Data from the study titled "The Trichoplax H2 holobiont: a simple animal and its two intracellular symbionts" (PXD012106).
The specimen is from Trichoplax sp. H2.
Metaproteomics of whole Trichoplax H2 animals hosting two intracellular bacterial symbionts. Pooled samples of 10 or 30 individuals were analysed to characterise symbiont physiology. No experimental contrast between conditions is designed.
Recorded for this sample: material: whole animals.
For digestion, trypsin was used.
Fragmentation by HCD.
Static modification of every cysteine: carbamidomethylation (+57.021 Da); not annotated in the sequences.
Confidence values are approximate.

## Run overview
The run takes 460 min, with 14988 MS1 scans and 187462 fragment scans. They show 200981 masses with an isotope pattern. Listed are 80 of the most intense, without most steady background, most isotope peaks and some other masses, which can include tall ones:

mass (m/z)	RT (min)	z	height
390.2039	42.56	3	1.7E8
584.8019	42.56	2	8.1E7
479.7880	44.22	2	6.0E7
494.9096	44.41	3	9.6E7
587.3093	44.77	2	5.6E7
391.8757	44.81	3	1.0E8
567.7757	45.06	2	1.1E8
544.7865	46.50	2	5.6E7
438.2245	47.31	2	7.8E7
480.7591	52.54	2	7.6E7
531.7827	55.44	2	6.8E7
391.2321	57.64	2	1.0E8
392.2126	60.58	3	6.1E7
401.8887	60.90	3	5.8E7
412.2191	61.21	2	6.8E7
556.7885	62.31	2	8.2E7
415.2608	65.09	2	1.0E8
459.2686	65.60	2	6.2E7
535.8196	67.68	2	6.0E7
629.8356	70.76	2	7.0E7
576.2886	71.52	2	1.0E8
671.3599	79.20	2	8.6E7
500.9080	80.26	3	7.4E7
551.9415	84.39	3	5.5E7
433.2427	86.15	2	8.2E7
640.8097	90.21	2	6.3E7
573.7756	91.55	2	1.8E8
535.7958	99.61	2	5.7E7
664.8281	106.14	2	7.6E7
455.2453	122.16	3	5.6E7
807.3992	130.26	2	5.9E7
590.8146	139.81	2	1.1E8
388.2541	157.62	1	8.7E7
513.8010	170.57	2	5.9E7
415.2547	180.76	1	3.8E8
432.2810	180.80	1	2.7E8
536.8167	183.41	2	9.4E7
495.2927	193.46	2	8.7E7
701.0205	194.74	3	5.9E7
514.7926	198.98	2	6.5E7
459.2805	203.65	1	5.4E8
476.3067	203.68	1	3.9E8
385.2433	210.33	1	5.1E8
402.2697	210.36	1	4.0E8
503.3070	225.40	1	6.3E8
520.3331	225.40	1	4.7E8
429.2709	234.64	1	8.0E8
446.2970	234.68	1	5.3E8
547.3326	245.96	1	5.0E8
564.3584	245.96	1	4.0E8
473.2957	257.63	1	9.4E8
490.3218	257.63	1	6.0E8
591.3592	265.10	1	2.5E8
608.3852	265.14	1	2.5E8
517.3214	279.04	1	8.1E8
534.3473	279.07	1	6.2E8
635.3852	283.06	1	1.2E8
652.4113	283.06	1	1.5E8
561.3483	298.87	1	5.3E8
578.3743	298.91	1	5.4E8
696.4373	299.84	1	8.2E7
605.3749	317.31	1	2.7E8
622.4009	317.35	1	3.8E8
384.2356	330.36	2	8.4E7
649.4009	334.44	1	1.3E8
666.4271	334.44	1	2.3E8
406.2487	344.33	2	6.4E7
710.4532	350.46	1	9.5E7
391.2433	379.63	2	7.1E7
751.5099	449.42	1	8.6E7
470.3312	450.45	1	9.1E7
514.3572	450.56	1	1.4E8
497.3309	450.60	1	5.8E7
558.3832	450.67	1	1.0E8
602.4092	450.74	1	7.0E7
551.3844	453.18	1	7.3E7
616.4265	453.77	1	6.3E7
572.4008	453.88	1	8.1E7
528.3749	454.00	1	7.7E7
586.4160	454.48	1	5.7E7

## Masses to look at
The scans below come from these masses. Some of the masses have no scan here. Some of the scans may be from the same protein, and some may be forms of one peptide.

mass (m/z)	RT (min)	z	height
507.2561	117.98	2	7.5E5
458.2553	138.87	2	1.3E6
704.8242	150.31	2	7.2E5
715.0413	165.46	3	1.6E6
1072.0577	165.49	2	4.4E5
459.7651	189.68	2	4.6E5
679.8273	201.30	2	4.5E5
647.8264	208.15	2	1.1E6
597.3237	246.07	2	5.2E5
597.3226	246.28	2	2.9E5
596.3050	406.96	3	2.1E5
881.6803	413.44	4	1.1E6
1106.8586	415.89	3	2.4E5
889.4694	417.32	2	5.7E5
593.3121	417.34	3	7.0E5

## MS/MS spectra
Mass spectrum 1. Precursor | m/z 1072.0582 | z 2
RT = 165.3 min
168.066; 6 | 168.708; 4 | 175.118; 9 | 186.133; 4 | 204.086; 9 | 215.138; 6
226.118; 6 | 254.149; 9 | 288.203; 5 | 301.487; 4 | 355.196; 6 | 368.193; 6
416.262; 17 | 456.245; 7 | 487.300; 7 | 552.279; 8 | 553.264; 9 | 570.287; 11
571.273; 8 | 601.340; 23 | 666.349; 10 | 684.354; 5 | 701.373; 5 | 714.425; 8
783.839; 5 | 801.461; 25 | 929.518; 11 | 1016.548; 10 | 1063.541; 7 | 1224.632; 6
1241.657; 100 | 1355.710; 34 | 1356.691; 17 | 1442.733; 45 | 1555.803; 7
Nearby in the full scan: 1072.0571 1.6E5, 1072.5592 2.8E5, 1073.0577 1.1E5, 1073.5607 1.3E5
Best match: GTITTNISNPQSQSINAQIR
Confidence: 99%
Could also be: n/a
Interpreted peaks: 175.12 y1 +R, 288.20 y2 +I, 416.26 y3 +Q, 487.30 y4 +A, 601.34 y5 +N, 714.43 y6 +I, 801.46 y7 +S, 929.52 y8 +Q, 1016.55 y9 +S, 1241.66 y11 +PQ, 1355.71 y12 +N, 1442.73 y13 +S, 1555.80 y14 +I, 701.37 b7, 1224.63 y11-NH3, 254.15 b3-H2O, 355.20 b4-H2O, 456.25 b5-H2O, 570.29 b6-H2O, 571.27 b6-NH3, 684.35 b7-NH3, 1063.54 precursor-NH3++, 215.14 int. TI, 226.12 int. PQ

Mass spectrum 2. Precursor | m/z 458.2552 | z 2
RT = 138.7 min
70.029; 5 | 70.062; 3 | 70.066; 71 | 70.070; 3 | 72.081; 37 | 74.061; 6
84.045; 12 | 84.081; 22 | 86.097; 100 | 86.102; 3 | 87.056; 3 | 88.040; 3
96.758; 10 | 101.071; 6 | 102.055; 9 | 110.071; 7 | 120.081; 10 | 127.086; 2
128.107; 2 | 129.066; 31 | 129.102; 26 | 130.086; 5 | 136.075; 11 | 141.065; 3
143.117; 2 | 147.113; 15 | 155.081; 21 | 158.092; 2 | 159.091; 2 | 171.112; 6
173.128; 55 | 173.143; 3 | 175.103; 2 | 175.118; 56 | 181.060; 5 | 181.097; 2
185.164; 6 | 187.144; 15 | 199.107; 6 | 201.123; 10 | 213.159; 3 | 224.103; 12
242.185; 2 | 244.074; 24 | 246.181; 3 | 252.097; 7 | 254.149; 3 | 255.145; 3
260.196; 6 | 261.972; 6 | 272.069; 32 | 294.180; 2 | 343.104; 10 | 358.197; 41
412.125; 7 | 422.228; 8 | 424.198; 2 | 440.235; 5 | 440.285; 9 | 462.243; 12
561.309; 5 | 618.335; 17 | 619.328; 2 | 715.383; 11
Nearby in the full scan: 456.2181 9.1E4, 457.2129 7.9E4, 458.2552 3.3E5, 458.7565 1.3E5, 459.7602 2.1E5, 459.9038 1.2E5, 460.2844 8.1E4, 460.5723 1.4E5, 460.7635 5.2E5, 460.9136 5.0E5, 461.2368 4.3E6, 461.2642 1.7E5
Best match: SIPGVWTR
Confidence: 75%
Could also be: n/a
Interpreted peaks: 175.12 y1 +R, 462.24 y3 +WT, 561.31 y4 +V, 618.34 y5 +G, 715.38 y6 +P, 358.20 y6++, 201.12 b2 +SI, 158.09 y1-NH3, 173.13 a2, 127.09 int. PG-CO, 155.08 int. PG, 254.15 int. PGV, 70.07 P immonium, 72.08 V immonium, 74.06 T immonium, 86.10 L/I immonium, 159.09 W immonium

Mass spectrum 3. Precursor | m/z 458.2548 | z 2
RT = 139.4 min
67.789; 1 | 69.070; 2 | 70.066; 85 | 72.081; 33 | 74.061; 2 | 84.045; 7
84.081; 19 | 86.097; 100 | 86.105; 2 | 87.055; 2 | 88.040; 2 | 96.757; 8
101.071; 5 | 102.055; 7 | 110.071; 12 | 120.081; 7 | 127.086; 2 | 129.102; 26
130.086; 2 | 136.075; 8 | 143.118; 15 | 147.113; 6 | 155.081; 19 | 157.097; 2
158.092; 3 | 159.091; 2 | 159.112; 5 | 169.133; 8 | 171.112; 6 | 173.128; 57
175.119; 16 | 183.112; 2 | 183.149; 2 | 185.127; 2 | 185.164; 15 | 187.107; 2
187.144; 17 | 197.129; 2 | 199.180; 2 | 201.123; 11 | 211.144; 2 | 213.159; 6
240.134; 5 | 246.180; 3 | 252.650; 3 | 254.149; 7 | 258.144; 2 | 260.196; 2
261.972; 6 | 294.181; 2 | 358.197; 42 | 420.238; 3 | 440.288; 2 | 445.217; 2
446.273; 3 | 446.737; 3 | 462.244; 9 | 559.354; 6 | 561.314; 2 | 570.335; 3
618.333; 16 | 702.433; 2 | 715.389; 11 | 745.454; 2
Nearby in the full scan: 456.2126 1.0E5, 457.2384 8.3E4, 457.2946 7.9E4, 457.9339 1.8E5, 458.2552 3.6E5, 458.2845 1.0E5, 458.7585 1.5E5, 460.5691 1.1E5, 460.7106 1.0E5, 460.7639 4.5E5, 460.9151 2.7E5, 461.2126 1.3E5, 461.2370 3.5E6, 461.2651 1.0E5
Best match: SIPGVWTR
Confidence: 75%
Could also be: n/a
Interpreted peaks: 175.12 y1 +R, 462.24 y3 +WT, 561.31 y4 +V, 618.33 y5 +G, 715.39 y6 +P, 358.20 y6++, 201.12 b2 +SI, 158.09 y1-NH3, 445.22 y3-NH3, 183.11 b2-H2O, 173.13 a2, 127.09 int. PG-CO, 129.10 int. GV-CO, 155.08 int. PG, 157.10 int. GV, 183.15 int. IP-CO, 211.14 int. IP, 254.15 int. PGV, 70.07 P immonium, 72.08 V immonium, 74.06 T immonium, 86.10 L/I immonium, 159.09 W immonium

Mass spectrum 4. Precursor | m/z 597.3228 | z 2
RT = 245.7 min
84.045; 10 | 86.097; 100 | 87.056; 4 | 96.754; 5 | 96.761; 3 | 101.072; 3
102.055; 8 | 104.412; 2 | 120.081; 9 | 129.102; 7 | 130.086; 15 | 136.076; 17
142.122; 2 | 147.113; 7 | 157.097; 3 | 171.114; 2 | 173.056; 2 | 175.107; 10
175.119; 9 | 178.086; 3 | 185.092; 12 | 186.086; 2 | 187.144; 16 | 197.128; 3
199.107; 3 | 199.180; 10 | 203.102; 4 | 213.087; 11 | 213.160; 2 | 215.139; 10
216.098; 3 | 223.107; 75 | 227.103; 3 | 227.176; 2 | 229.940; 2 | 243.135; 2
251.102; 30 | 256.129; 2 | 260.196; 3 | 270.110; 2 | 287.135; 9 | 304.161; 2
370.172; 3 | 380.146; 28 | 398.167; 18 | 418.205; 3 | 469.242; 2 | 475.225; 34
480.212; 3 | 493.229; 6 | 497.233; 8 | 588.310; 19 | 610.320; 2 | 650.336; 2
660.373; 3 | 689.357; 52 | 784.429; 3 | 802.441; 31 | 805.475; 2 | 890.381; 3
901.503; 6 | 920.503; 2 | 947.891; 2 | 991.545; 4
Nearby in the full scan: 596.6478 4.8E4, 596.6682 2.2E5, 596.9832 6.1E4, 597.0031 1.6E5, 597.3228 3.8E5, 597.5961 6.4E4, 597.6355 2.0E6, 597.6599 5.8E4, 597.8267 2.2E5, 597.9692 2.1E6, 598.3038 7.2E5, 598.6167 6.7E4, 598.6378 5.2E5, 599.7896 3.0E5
Best match: TTADFIDAVIK
Confidence: 99%
Could also be: n/a
Interpreted peaks: 147.11 y1 +K, 260.20 y2 +I, 805.48 y7, 920.50 y8 +D, 991.55 y9 +A, 203.10 b2 +TT, 129.10 y1-H2O, 130.09 y1-NH3, 185.09 b2-H2O, 256.13 b3-H2O, 175.11 a2, 86.10 L/I immonium, 120.08 F immonium

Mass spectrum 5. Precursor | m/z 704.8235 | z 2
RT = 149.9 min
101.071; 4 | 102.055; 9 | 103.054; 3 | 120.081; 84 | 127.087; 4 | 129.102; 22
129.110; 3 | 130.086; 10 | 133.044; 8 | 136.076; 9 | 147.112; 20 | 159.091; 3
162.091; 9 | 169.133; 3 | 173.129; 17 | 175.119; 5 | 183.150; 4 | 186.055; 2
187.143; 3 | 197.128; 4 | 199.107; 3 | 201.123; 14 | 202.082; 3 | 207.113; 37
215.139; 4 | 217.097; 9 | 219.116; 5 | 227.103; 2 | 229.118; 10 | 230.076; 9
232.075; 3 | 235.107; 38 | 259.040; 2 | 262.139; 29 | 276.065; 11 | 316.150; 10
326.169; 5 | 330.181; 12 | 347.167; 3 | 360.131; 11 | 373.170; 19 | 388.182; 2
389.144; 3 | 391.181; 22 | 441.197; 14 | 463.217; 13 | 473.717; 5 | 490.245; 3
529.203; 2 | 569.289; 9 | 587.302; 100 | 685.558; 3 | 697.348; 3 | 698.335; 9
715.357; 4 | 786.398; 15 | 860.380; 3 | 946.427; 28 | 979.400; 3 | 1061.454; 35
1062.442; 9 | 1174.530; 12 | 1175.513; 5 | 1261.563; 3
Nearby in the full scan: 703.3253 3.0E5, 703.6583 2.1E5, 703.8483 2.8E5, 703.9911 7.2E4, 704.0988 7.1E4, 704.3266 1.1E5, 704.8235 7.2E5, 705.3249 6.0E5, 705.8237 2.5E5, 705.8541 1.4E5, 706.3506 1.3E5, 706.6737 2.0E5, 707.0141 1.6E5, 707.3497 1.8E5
Best match: FSLDCAQPVEDK
Confidence: 99%
Could also be: n/a
Interpreted peaks: 147.11 y1 +K, 262.14 y2 +D, 391.18 y3 +E, 490.25 y4 +V, 587.30 y5 +P, 715.36 y6 +Q, 786.40 y7 +A, 946.43 y8 +C, 473.72 y8++, 1061.45 y9 +D, 1174.53 y10 +L, 1261.56 y11 +S, 235.11 b2 +FS, 463.22 b4 +LD, 129.10 y1-H2O, 130.09 y1-NH3, 373.17 y3-H2O, 569.29 y5-H2O, 697.35 y6-H2O, 698.34 y6-NH3, 217.10 b2-H2O, 330.18 b3-H2O, 207.11 a2, 169.13 int. PV-CO, 173.13 int. SL-CO, 197.13 int. PV, 201.12 int. SL, 229.12 int. LD, 232.08 int. CA, 276.07 int. DC, 316.15 int. SLD, 326.17 int. PVE, 360.13 int. CAQ, 441.20 int. PVED, 101.07 Q immonium, 102.06 E immonium, 120.08 F immonium, 133.04 C(cam) immonium

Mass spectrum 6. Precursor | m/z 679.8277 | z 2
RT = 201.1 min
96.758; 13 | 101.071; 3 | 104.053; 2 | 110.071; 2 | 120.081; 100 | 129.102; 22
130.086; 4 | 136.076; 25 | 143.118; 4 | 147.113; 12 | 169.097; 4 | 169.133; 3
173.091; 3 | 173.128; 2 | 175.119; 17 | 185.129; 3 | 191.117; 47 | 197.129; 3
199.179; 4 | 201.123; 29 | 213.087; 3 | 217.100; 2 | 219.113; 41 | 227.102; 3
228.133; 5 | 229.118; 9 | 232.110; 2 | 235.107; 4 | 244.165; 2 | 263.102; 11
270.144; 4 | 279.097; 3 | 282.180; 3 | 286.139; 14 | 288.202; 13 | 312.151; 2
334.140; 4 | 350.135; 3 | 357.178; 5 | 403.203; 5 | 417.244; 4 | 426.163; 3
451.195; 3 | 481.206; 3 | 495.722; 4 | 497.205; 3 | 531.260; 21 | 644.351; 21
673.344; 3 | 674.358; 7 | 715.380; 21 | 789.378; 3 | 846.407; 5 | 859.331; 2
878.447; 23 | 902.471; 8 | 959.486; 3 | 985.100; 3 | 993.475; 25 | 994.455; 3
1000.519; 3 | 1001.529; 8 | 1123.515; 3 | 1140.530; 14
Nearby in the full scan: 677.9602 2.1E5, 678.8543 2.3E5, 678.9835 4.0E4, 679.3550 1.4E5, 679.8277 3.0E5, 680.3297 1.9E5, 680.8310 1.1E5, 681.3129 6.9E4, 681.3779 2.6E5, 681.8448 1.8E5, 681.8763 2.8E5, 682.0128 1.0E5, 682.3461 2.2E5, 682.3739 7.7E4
Best match: FAFDYALQNNR
Confidence: 99%
Could also be: n/a
Interpreted peaks: 175.12 y1 +R, 403.20 y3 +NN, 531.26 y4 +Q, 644.35 y5 +L, 715.38 y6 +A, 878.45 y7 +Y, 993.48 y8 +D, 1140.53 y9 +F, 219.11 b2 +FA, 481.21 b4 +FD, 1123.52 y9-NH3, 191.12 a2, 185.13 int. AL, 235.11 int. YA, 263.10 int. FD, 279.10 int. DY, 334.14 int. AFD, 350.14 int. DYA, 426.16 int. FDY, 497.21 int. AFDY, 101.07 Q immonium, 120.08 F immonium, 136.08 Y immonium

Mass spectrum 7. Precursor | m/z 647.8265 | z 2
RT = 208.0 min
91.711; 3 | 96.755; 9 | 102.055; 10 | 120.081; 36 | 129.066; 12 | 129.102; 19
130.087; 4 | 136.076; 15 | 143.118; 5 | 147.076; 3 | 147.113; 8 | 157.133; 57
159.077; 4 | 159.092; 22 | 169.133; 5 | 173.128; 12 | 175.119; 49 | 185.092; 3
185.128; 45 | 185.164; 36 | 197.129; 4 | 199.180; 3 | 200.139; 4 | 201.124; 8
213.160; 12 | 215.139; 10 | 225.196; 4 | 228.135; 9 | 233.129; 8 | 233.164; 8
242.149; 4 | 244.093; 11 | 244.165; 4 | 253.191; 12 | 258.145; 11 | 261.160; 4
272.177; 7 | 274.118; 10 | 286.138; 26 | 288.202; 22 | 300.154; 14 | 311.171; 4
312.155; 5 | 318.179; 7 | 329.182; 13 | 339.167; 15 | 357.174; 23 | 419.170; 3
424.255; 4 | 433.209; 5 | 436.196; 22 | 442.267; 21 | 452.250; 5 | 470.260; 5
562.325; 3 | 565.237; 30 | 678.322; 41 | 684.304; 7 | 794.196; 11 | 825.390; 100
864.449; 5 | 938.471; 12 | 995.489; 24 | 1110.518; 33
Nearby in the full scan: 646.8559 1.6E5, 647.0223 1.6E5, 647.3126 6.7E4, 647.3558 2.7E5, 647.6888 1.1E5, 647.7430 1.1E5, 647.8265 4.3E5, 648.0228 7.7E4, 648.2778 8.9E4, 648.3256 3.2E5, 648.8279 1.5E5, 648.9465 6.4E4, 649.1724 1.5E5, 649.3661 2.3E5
Best match: LADGLFLETCR
Confidence: 99%
Could also be: n/a
Interpreted peaks: 175.12 y1 +R, 436.20 y3 +TC, 565.24 y4 +E, 678.32 y5 +L, 825.39 y6 +F, 938.47 y7 +L, 995.49 y8 +G, 1110.52 y9 +D, 185.13 b2 +LA, 300.15 b3 +D, 357.17 b4 +G, 470.26 b5 +L, 419.17 y3-NH3, 339.17 b4-H2O, 452.25 b5-H2O, 157.13 a2, 329.18 a4, 442.27 a5, 233.16 int. LF-CO, 244.09 int. ADG, 261.16 int. LF, 286.14 int. DGL, 318.18 int. GLF, 433.21 int. DGLF, 102.06 E immonium, 120.08 F immonium

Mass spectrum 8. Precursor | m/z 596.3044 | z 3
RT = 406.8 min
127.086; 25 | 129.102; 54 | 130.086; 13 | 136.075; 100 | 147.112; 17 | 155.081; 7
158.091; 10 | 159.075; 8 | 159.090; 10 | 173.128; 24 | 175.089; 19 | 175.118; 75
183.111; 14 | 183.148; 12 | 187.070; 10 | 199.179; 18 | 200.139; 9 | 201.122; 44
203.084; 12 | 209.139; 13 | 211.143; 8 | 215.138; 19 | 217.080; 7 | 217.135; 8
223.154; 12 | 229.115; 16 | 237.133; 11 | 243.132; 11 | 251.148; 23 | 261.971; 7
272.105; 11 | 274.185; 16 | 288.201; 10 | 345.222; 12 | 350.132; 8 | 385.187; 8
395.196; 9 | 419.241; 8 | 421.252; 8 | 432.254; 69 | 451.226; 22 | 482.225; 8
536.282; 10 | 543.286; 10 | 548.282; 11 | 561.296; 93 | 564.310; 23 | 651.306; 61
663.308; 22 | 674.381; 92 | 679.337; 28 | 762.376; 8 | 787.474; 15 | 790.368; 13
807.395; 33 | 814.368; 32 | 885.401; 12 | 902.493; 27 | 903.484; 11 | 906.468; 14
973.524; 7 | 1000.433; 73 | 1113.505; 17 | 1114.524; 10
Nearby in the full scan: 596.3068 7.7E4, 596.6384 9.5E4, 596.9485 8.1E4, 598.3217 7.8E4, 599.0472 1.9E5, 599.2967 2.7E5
Best match: HLGLDDYADIIESAVR
Confidence: 99%
Could also be: n/a
Interpreted peaks: 175.12 y1 +R, 274.19 y2 +V, 345.22 y3 +A, 432.25 y4 +S, 561.30 y5 +E, 674.38 y6 +I, 902.49 y8 +DI, 973.52 y9 +A, 251.15 b2 +HL, 421.25 b4 +GL, 536.28 b5 +D, 651.31 b6 +D, 814.37 b7 +Y, 885.40 b8 +A, 1000.43 b9 +D, 1113.51 b10 +I, 158.09 y1-NH3, 543.29 y5-H2O, 223.15 a2, 159.08 int. SA, 187.07 int. AD, 201.12 int. LD-CO, 215.14 int. IE-CO, 217.08 int. ES, 229.12 int. LD, 243.13 int. IE, 350.13 int. DYA, 136.08 Y immonium

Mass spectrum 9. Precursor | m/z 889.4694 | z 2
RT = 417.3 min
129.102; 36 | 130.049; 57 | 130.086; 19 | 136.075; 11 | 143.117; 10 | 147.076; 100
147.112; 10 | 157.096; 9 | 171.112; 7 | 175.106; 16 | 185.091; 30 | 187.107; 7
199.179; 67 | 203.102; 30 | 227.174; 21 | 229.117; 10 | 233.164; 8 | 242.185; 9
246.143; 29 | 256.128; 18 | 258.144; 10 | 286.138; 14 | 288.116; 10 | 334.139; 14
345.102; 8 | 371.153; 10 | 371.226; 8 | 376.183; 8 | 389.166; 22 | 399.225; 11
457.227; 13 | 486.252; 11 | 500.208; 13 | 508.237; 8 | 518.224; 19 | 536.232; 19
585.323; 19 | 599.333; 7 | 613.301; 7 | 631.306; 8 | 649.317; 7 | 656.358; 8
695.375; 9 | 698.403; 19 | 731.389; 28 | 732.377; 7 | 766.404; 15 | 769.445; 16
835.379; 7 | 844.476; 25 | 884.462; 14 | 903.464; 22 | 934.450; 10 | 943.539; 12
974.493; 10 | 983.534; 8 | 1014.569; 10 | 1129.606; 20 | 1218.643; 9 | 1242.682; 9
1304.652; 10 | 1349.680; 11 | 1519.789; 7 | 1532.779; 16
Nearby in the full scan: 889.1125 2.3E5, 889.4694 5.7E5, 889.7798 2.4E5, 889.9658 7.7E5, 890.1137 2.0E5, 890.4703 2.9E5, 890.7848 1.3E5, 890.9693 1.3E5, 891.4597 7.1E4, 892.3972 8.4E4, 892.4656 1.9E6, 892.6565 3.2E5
Compared with scan 4, the neutral mass is about 584.29 Da heavier. The peaks in common include scan 4's b2. Moved by the same mass: scan 4's y1 to 731.39 (y6 here), y2 to 844.48 (y7 here).
Best match: TTADFIDAVIKEIDVQ
Confidence: 90%
Could also be: n/a
Interpreted peaks: 147.08 y1 +Q, 246.14 y2 +V, 731.39 y6, 844.48 y7 +I, 943.54 y8 +V, 1014.57 y9 +A, 1129.61 y10 +D, 1242.68 y11 +I, 695.38 y12++ +F, 203.10 b2 +TT, 389.17 b4 +AD, 536.23 b5 +F, 649.32 b6 +I, 835.38 b8 +DA, 934.45 b9 +V, 1304.65 b12 +IKE, 1532.78 b14 +ID, 130.05 y1-NH3, 229.12 y2-NH3, 457.23 y4-NH3, 185.09 b2-H2O, 256.13 b3-H2O, 371.15 b4-H2O, 518.22 b5-H2O, 631.31 b6-H2O, 175.11 a2, 508.24 a5, 143.12 int. AV-CO, 171.11 int. AV, 242.19 int. IK, 258.14 int. KE, 286.14 int. DAV, 288.12 int. TAD, 334.14 int. ADF, 371.23 int. IKE, 376.18 int. DFI, 399.23 int. IDAV, 486.25 int. KEID
Probably mixed in: IIDDNFGIEEGLMTTIHAFTATQK, charge 3, m/z 889.11; its peaks: 147.11 y1, 227.17 b2, 766.40 y7, 903.46 y8, 1218.64 y11, 1349.68 y12, 1519.79 y14

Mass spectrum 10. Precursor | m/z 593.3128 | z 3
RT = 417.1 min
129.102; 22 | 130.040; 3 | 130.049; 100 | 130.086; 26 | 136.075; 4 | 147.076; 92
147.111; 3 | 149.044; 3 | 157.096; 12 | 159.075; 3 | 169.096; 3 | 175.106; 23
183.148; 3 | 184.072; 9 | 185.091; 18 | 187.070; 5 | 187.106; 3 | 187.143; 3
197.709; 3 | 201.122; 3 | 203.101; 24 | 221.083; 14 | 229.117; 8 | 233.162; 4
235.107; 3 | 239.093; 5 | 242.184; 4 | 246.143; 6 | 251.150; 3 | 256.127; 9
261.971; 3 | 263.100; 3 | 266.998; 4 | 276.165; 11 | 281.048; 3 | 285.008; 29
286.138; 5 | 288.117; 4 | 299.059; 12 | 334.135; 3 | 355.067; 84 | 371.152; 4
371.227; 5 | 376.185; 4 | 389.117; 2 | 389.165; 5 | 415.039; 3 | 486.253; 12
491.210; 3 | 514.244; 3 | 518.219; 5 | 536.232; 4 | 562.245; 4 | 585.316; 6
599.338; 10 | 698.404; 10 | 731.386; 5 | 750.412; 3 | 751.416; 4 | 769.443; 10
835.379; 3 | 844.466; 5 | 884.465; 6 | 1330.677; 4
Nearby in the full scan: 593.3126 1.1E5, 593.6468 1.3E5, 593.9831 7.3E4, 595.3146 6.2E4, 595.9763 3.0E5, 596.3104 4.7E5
The same neutral mass as scan 9, in a different charge state and at about the same time. Recurring here: scan 9's b2, b4, b5, b8, y1, y2, y6 and y7.
Best match: TTADFIDAVIKEIDVQ
Confidence: 99%
Could also be: n/a
Interpreted peaks: 147.08 y1 +Q, 246.14 y2 +V, 731.39 y6, 844.47 y7 +I, 203.10 b2 +TT, 389.17 b4 +AD, 536.23 b5 +F, 835.38 b8 +IDA, 130.05 y1-NH3, 229.12 y2-NH3, 185.09 b2-H2O, 256.13 b3-H2O, 371.15 b4-H2O, 518.22 b5-H2O, 175.11 a2, 159.08 int. AD-CO, 187.07 int. AD, 235.11 int. DF-CO, 242.18 int. IK, 263.10 int. DF, 286.14 int. DAV, 288.12 int. TAD, 334.14 int. ADF, 371.23 int. IKE, 376.19 int. DFI, 486.25 int. KEID, 491.21 int. DFID

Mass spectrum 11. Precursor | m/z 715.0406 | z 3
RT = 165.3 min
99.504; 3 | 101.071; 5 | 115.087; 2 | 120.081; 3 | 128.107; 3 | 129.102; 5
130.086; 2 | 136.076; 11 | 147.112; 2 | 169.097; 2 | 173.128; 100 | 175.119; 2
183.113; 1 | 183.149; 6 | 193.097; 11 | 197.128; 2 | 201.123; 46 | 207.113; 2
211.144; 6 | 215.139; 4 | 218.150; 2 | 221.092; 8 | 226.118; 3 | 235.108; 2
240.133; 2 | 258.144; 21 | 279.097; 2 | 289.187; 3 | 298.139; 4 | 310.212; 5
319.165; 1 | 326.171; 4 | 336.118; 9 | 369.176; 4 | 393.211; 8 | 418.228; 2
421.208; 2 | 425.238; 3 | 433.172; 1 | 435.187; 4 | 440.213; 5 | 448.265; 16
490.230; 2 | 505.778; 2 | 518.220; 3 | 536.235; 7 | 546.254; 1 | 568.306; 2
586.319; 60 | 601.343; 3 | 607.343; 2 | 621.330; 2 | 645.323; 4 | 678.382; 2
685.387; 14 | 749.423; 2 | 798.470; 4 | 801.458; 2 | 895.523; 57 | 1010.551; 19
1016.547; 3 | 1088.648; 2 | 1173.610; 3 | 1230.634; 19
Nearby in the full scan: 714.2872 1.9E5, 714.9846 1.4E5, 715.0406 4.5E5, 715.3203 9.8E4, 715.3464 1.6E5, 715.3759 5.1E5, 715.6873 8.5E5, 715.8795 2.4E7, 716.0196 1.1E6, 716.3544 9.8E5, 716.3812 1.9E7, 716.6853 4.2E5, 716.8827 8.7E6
The same neutral mass as scan 1, at another charge and at about the same time. Recurring here: scan 1's y1, y5, y7 and y9.
Best match: GTITTNISNPQSQSINAQIR
Confidence: 90%
Could also be: n/a
Interpreted peaks: 175.12 y1 +R, 601.34 y5, 801.46 y7 +SI, 1016.55 y9 +SQ, 621.33 y11++ +PQ, 101.07 Q immonium
Probably mixed in: TVGYDPIVPAEAAK, charge 2, m/z 715.88; its peaks: 147.11 y1, 201.12 b2, 218.15 y2, 258.14 b3, 289.19 y3, 418.23 y4, 421.21 b4, 536.24 b5, 586.32 y6, 685.39 y7, 798.47 y8, 895.52 y9, 1010.55 y10, 1173.61 y11, 1230.63 y12

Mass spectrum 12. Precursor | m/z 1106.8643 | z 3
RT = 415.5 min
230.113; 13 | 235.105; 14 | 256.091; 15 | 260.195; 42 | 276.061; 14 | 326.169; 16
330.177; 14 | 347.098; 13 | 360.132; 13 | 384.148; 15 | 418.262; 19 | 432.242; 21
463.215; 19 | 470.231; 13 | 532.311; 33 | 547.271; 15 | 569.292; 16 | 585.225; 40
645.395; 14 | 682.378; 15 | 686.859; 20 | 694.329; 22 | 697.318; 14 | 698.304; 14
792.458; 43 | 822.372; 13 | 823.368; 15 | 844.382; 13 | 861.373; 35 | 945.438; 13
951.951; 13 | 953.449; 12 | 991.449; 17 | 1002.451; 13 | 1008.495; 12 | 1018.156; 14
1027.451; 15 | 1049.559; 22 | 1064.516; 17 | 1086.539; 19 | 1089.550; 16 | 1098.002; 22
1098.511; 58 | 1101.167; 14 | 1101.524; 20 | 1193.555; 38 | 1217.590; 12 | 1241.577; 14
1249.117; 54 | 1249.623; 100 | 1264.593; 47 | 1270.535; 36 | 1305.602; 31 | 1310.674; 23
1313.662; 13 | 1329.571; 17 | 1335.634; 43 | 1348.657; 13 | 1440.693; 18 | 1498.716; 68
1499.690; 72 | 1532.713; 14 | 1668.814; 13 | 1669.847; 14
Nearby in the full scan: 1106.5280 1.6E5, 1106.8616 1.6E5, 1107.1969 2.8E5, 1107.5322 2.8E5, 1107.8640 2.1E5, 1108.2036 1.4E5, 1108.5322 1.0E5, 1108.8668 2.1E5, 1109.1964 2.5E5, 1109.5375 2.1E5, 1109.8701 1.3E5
Best match: FSLDCAQPVEDKIM(+15.99)DIEN(+0.98)FEQFLNGTIK
Confidence: 85%
Could also be: n/a
Interpreted peaks: 260.20 y2 +IK, 418.26 y4 +GT, 532.31 y5 +N, 645.40 y6 +L, 792.46 y7 +F, 1049.56 y9 +EQ, 1440.69 y12 +EN(+0.98)F, 1668.81 y14 +DI, 1086.54 y18++, 1249.12 y21++ +PVE, 1348.66 y23++ +AQ, 235.11 b2 +FS, 463.22 b4 +LD, 330.18 b3-H2O, 1101.17 precursor-NH3+++, 326.17 int. PVE, 347.10 int. DCA, 360.13 int. CAQ, 569.29 int. PVEDK, 682.38 int. PVEDKI, 1249.62 y21++ 13C

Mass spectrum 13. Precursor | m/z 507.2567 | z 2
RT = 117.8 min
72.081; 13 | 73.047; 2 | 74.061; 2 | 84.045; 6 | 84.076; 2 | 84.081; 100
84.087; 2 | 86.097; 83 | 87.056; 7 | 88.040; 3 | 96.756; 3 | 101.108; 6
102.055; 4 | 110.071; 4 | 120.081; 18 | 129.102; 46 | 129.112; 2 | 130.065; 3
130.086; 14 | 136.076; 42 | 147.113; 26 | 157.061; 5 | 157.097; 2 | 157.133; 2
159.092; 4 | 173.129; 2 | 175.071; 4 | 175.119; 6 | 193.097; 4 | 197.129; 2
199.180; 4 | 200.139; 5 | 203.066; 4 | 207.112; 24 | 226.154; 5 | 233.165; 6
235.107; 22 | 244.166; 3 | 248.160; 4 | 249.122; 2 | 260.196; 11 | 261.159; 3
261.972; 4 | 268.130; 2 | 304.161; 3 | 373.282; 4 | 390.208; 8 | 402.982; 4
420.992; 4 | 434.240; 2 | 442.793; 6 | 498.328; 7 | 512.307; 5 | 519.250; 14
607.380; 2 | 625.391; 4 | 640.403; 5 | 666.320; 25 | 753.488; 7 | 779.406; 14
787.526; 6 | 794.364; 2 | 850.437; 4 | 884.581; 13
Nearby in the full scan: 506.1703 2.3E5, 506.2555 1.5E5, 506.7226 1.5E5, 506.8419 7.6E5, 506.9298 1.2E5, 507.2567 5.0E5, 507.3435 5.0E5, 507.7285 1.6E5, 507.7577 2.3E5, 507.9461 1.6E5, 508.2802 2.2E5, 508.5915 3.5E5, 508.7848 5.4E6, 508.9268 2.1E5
Best match: YAIFESGAR
Confidence: 99%
Could also be: n/a
Interpreted peaks: 175.12 y1 +R, 390.21 y4 +SGA, 519.25 y5 +E, 666.32 y6 +F, 779.41 y7 +I, 850.44 y8 +A, 235.11 b2 +YA, 207.11 a2, 84.05 E-H2O immonium, 86.10 L/I immonium, 102.06 E immonium, 120.08 F immonium, 129.11 R immonium, 136.08 Y immonium
Probably mixed in: KPSTLLLLK, charge 2, m/z 506.84; its peaks: 147.11 y1, 226.15 b2, 260.20 y2, 373.28 y3, 640.40 b6, 753.49 b7, 787.53 y7, 884.58 y8

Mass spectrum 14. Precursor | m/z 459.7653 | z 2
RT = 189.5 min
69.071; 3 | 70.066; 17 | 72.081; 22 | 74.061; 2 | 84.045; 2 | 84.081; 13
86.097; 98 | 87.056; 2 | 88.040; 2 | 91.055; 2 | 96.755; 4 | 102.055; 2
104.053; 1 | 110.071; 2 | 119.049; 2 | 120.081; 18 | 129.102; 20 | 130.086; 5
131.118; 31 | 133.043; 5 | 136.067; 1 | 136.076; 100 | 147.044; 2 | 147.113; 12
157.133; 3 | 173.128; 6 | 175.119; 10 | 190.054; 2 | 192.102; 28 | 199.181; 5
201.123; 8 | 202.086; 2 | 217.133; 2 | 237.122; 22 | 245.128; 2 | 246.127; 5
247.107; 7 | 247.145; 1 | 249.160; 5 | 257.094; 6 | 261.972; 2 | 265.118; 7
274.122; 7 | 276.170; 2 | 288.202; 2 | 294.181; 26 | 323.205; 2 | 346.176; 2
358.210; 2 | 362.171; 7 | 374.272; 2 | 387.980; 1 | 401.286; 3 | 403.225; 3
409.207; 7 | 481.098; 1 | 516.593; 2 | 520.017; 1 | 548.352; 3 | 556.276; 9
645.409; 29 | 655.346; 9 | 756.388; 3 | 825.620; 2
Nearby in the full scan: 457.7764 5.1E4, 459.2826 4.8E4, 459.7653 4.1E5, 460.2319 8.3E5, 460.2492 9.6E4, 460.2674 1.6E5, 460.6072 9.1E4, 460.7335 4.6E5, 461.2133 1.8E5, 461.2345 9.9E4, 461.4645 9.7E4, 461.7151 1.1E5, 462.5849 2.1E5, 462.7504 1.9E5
Best match: ICPFLLR
Confidence: 99%
Could also be: n/a
Interpreted peaks: 175.12 y1 +R, 288.20 y2 +L, 401.29 y3 +L, 548.35 y4 +F, 645.41 y5 +P, 323.21 y5++, 403.23 y6++ +C, 274.12 b2 +IC, 246.13 a2, 358.21 int. PFL, 70.07 P immonium, 86.10 L/I immonium, 120.08 F immonium, 133.04 C(cam) immonium
Probably mixed in: YTVFDFK, charge 2, m/z 460.23; its peaks: 147.11 y1, 265.12 b2, 294.18 y2, 409.21 y3, 556.28 y4, 655.35 y5, 756.39 y6

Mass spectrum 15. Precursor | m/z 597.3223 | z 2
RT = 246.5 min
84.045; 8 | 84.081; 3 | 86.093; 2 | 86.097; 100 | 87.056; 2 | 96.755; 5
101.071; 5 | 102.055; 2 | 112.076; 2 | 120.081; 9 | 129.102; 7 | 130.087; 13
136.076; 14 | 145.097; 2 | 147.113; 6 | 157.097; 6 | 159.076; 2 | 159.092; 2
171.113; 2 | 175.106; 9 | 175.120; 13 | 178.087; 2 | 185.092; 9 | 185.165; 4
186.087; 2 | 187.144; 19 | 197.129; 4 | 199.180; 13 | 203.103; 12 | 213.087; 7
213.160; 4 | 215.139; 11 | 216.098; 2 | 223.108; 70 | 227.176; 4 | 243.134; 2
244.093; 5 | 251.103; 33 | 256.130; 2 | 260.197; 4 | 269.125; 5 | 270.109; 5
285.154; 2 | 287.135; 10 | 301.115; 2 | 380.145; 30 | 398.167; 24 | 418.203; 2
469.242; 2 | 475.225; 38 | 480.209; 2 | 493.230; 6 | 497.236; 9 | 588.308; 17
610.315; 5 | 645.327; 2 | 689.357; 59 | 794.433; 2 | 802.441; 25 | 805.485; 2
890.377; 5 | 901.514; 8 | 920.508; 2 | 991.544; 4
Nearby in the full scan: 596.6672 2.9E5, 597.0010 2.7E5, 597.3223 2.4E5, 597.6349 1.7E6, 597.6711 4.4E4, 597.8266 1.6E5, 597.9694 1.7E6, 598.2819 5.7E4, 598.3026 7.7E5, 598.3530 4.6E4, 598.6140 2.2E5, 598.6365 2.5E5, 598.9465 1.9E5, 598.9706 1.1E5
Same precursor as scan 4. The peaks in common include that scan's b2, y1, y2, y7, y8 and y9.
Best match: TTADFIDAVIK
Confidence: 99%
Could also be: n/a
Interpreted peaks: 147.11 y1 +K, 260.20 y2 +I, 805.49 y7, 920.51 y8 +D, 991.54 y9 +A, 203.10 b2 +TT, 129.10 y1-H2O, 130.09 y1-NH3, 185.09 b2-H2O, 256.13 b3-H2O, 175.11 a2, 84.08 K-NH3 immonium, 86.10 L/I immonium, 120.08 F immonium

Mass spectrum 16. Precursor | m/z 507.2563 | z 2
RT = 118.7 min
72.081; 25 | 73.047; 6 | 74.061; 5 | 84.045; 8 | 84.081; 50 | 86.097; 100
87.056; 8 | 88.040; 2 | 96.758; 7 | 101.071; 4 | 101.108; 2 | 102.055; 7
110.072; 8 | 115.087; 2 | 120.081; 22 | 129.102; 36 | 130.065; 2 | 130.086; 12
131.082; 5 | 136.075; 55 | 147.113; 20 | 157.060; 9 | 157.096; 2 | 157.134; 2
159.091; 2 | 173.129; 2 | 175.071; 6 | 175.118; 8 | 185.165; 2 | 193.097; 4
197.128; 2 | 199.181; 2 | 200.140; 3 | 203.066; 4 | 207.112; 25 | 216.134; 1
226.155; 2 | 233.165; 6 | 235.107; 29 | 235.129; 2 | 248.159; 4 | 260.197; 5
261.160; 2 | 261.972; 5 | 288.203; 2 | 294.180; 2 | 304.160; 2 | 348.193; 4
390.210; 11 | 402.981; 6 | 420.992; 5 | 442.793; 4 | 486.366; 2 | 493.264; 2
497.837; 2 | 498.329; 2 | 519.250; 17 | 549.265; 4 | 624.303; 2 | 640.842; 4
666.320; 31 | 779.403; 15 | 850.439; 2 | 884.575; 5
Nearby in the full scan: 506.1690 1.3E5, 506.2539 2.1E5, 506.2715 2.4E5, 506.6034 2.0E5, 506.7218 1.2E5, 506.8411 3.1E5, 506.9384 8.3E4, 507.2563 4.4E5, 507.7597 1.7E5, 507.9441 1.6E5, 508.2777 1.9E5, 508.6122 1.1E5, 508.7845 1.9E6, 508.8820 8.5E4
Same precursor as scan 13. The peaks in common include that scan's b2, y1, y4, y5, y6, y7 and y8.
Best match: YAIFESGAR
Confidence: 99%
Could also be: n/a
Interpreted peaks: 175.12 y1 +R, 390.21 y4 +SGA, 519.25 y5 +E, 666.32 y6 +F, 779.40 y7 +I, 850.44 y8 +A, 235.11 b2 +YA, 348.19 b3 +I, 624.30 b5 +FE, 207.11 a2, 233.17 int. IF-CO, 261.16 int. IF, 84.05 E-H2O immonium, 86.10 L/I immonium, 102.06 E immonium, 120.08 F immonium, 136.08 Y immonium

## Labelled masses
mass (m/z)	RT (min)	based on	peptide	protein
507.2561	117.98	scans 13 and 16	YAIFESGAR	Isopropylmalate dehydrogenase-like domain-containing protein (B3RY01)
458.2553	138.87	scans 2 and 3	SIPGVWTR (uncertain)	Isopropylmalate dehydrogenase-like domain-containing protein (B3RY01), if the peptide is right
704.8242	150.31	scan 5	FSLDCAQPVEDK	Large ribosomal subunit protein eL22 (B3RI65)
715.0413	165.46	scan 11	GTITTNISNPQSQSINAQIR	Isopropylmalate dehydrogenase-like domain-containing protein (B3RY01)
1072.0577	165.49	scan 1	GTITTNISNPQSQSINAQIR	Isopropylmalate dehydrogenase-like domain-containing protein (B3RY01)
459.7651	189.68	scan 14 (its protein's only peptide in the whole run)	ICPFLLR	18 kDa Sin3-associated polypeptide (B3RYA5) (rests on one peptide)
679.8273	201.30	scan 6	FAFDYALQNNR	Isopropylmalate dehydrogenase-like domain-containing protein (B3RY01)
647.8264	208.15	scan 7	LADGLFLETCR	Isopropylmalate dehydrogenase-like domain-containing protein (B3RY01)
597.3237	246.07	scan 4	TTADFIDAVIK	Isopropylmalate dehydrogenase-like domain-containing protein (B3RY01)
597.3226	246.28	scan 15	TTADFIDAVIK	Isopropylmalate dehydrogenase-like domain-containing protein (B3RY01)
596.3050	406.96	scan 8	HLGLDDYADIIESAVR	Isopropylmalate dehydrogenase-like domain-containing protein (B3RY01)
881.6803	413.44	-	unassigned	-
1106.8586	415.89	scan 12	FSLDCAQPVEDKIM(+15.99)DIEN(+0.98)FEQFLNGTIK	Large ribosomal subunit protein eL22 (B3RI65)
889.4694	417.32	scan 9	TTADFIDAVIKEIDVQ	Isopropylmalate dehydrogenase-like domain-containing protein (B3RY01)
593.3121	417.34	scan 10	TTADFIDAVIKEIDVQ	Isopropylmalate dehydrogenase-like domain-containing protein (B3RY01)

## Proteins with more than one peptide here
- Scans 1, 4, 6, 7, 8, 9, 10, 11, 13, 15 and 16: 7 peptides of Isopropylmalate dehydrogenase-like domain-containing protein (TRIADDRAFT_63943, B3RY01, Trichoplax adhaerens). These scans cover residues 146-165, 232-242, 256-266, 332-340, 367-382 and 400-415 of its 415 residues. Scans 2 and 3 may belong here too.
- Scans 5 and 12: 2 peptides of Large ribosomal subunit protein eL22 (TRIADDRAFT_18459, B3RI65, Trichoplax adhaerens). These scans cover residues 9-36 of its 112 residues.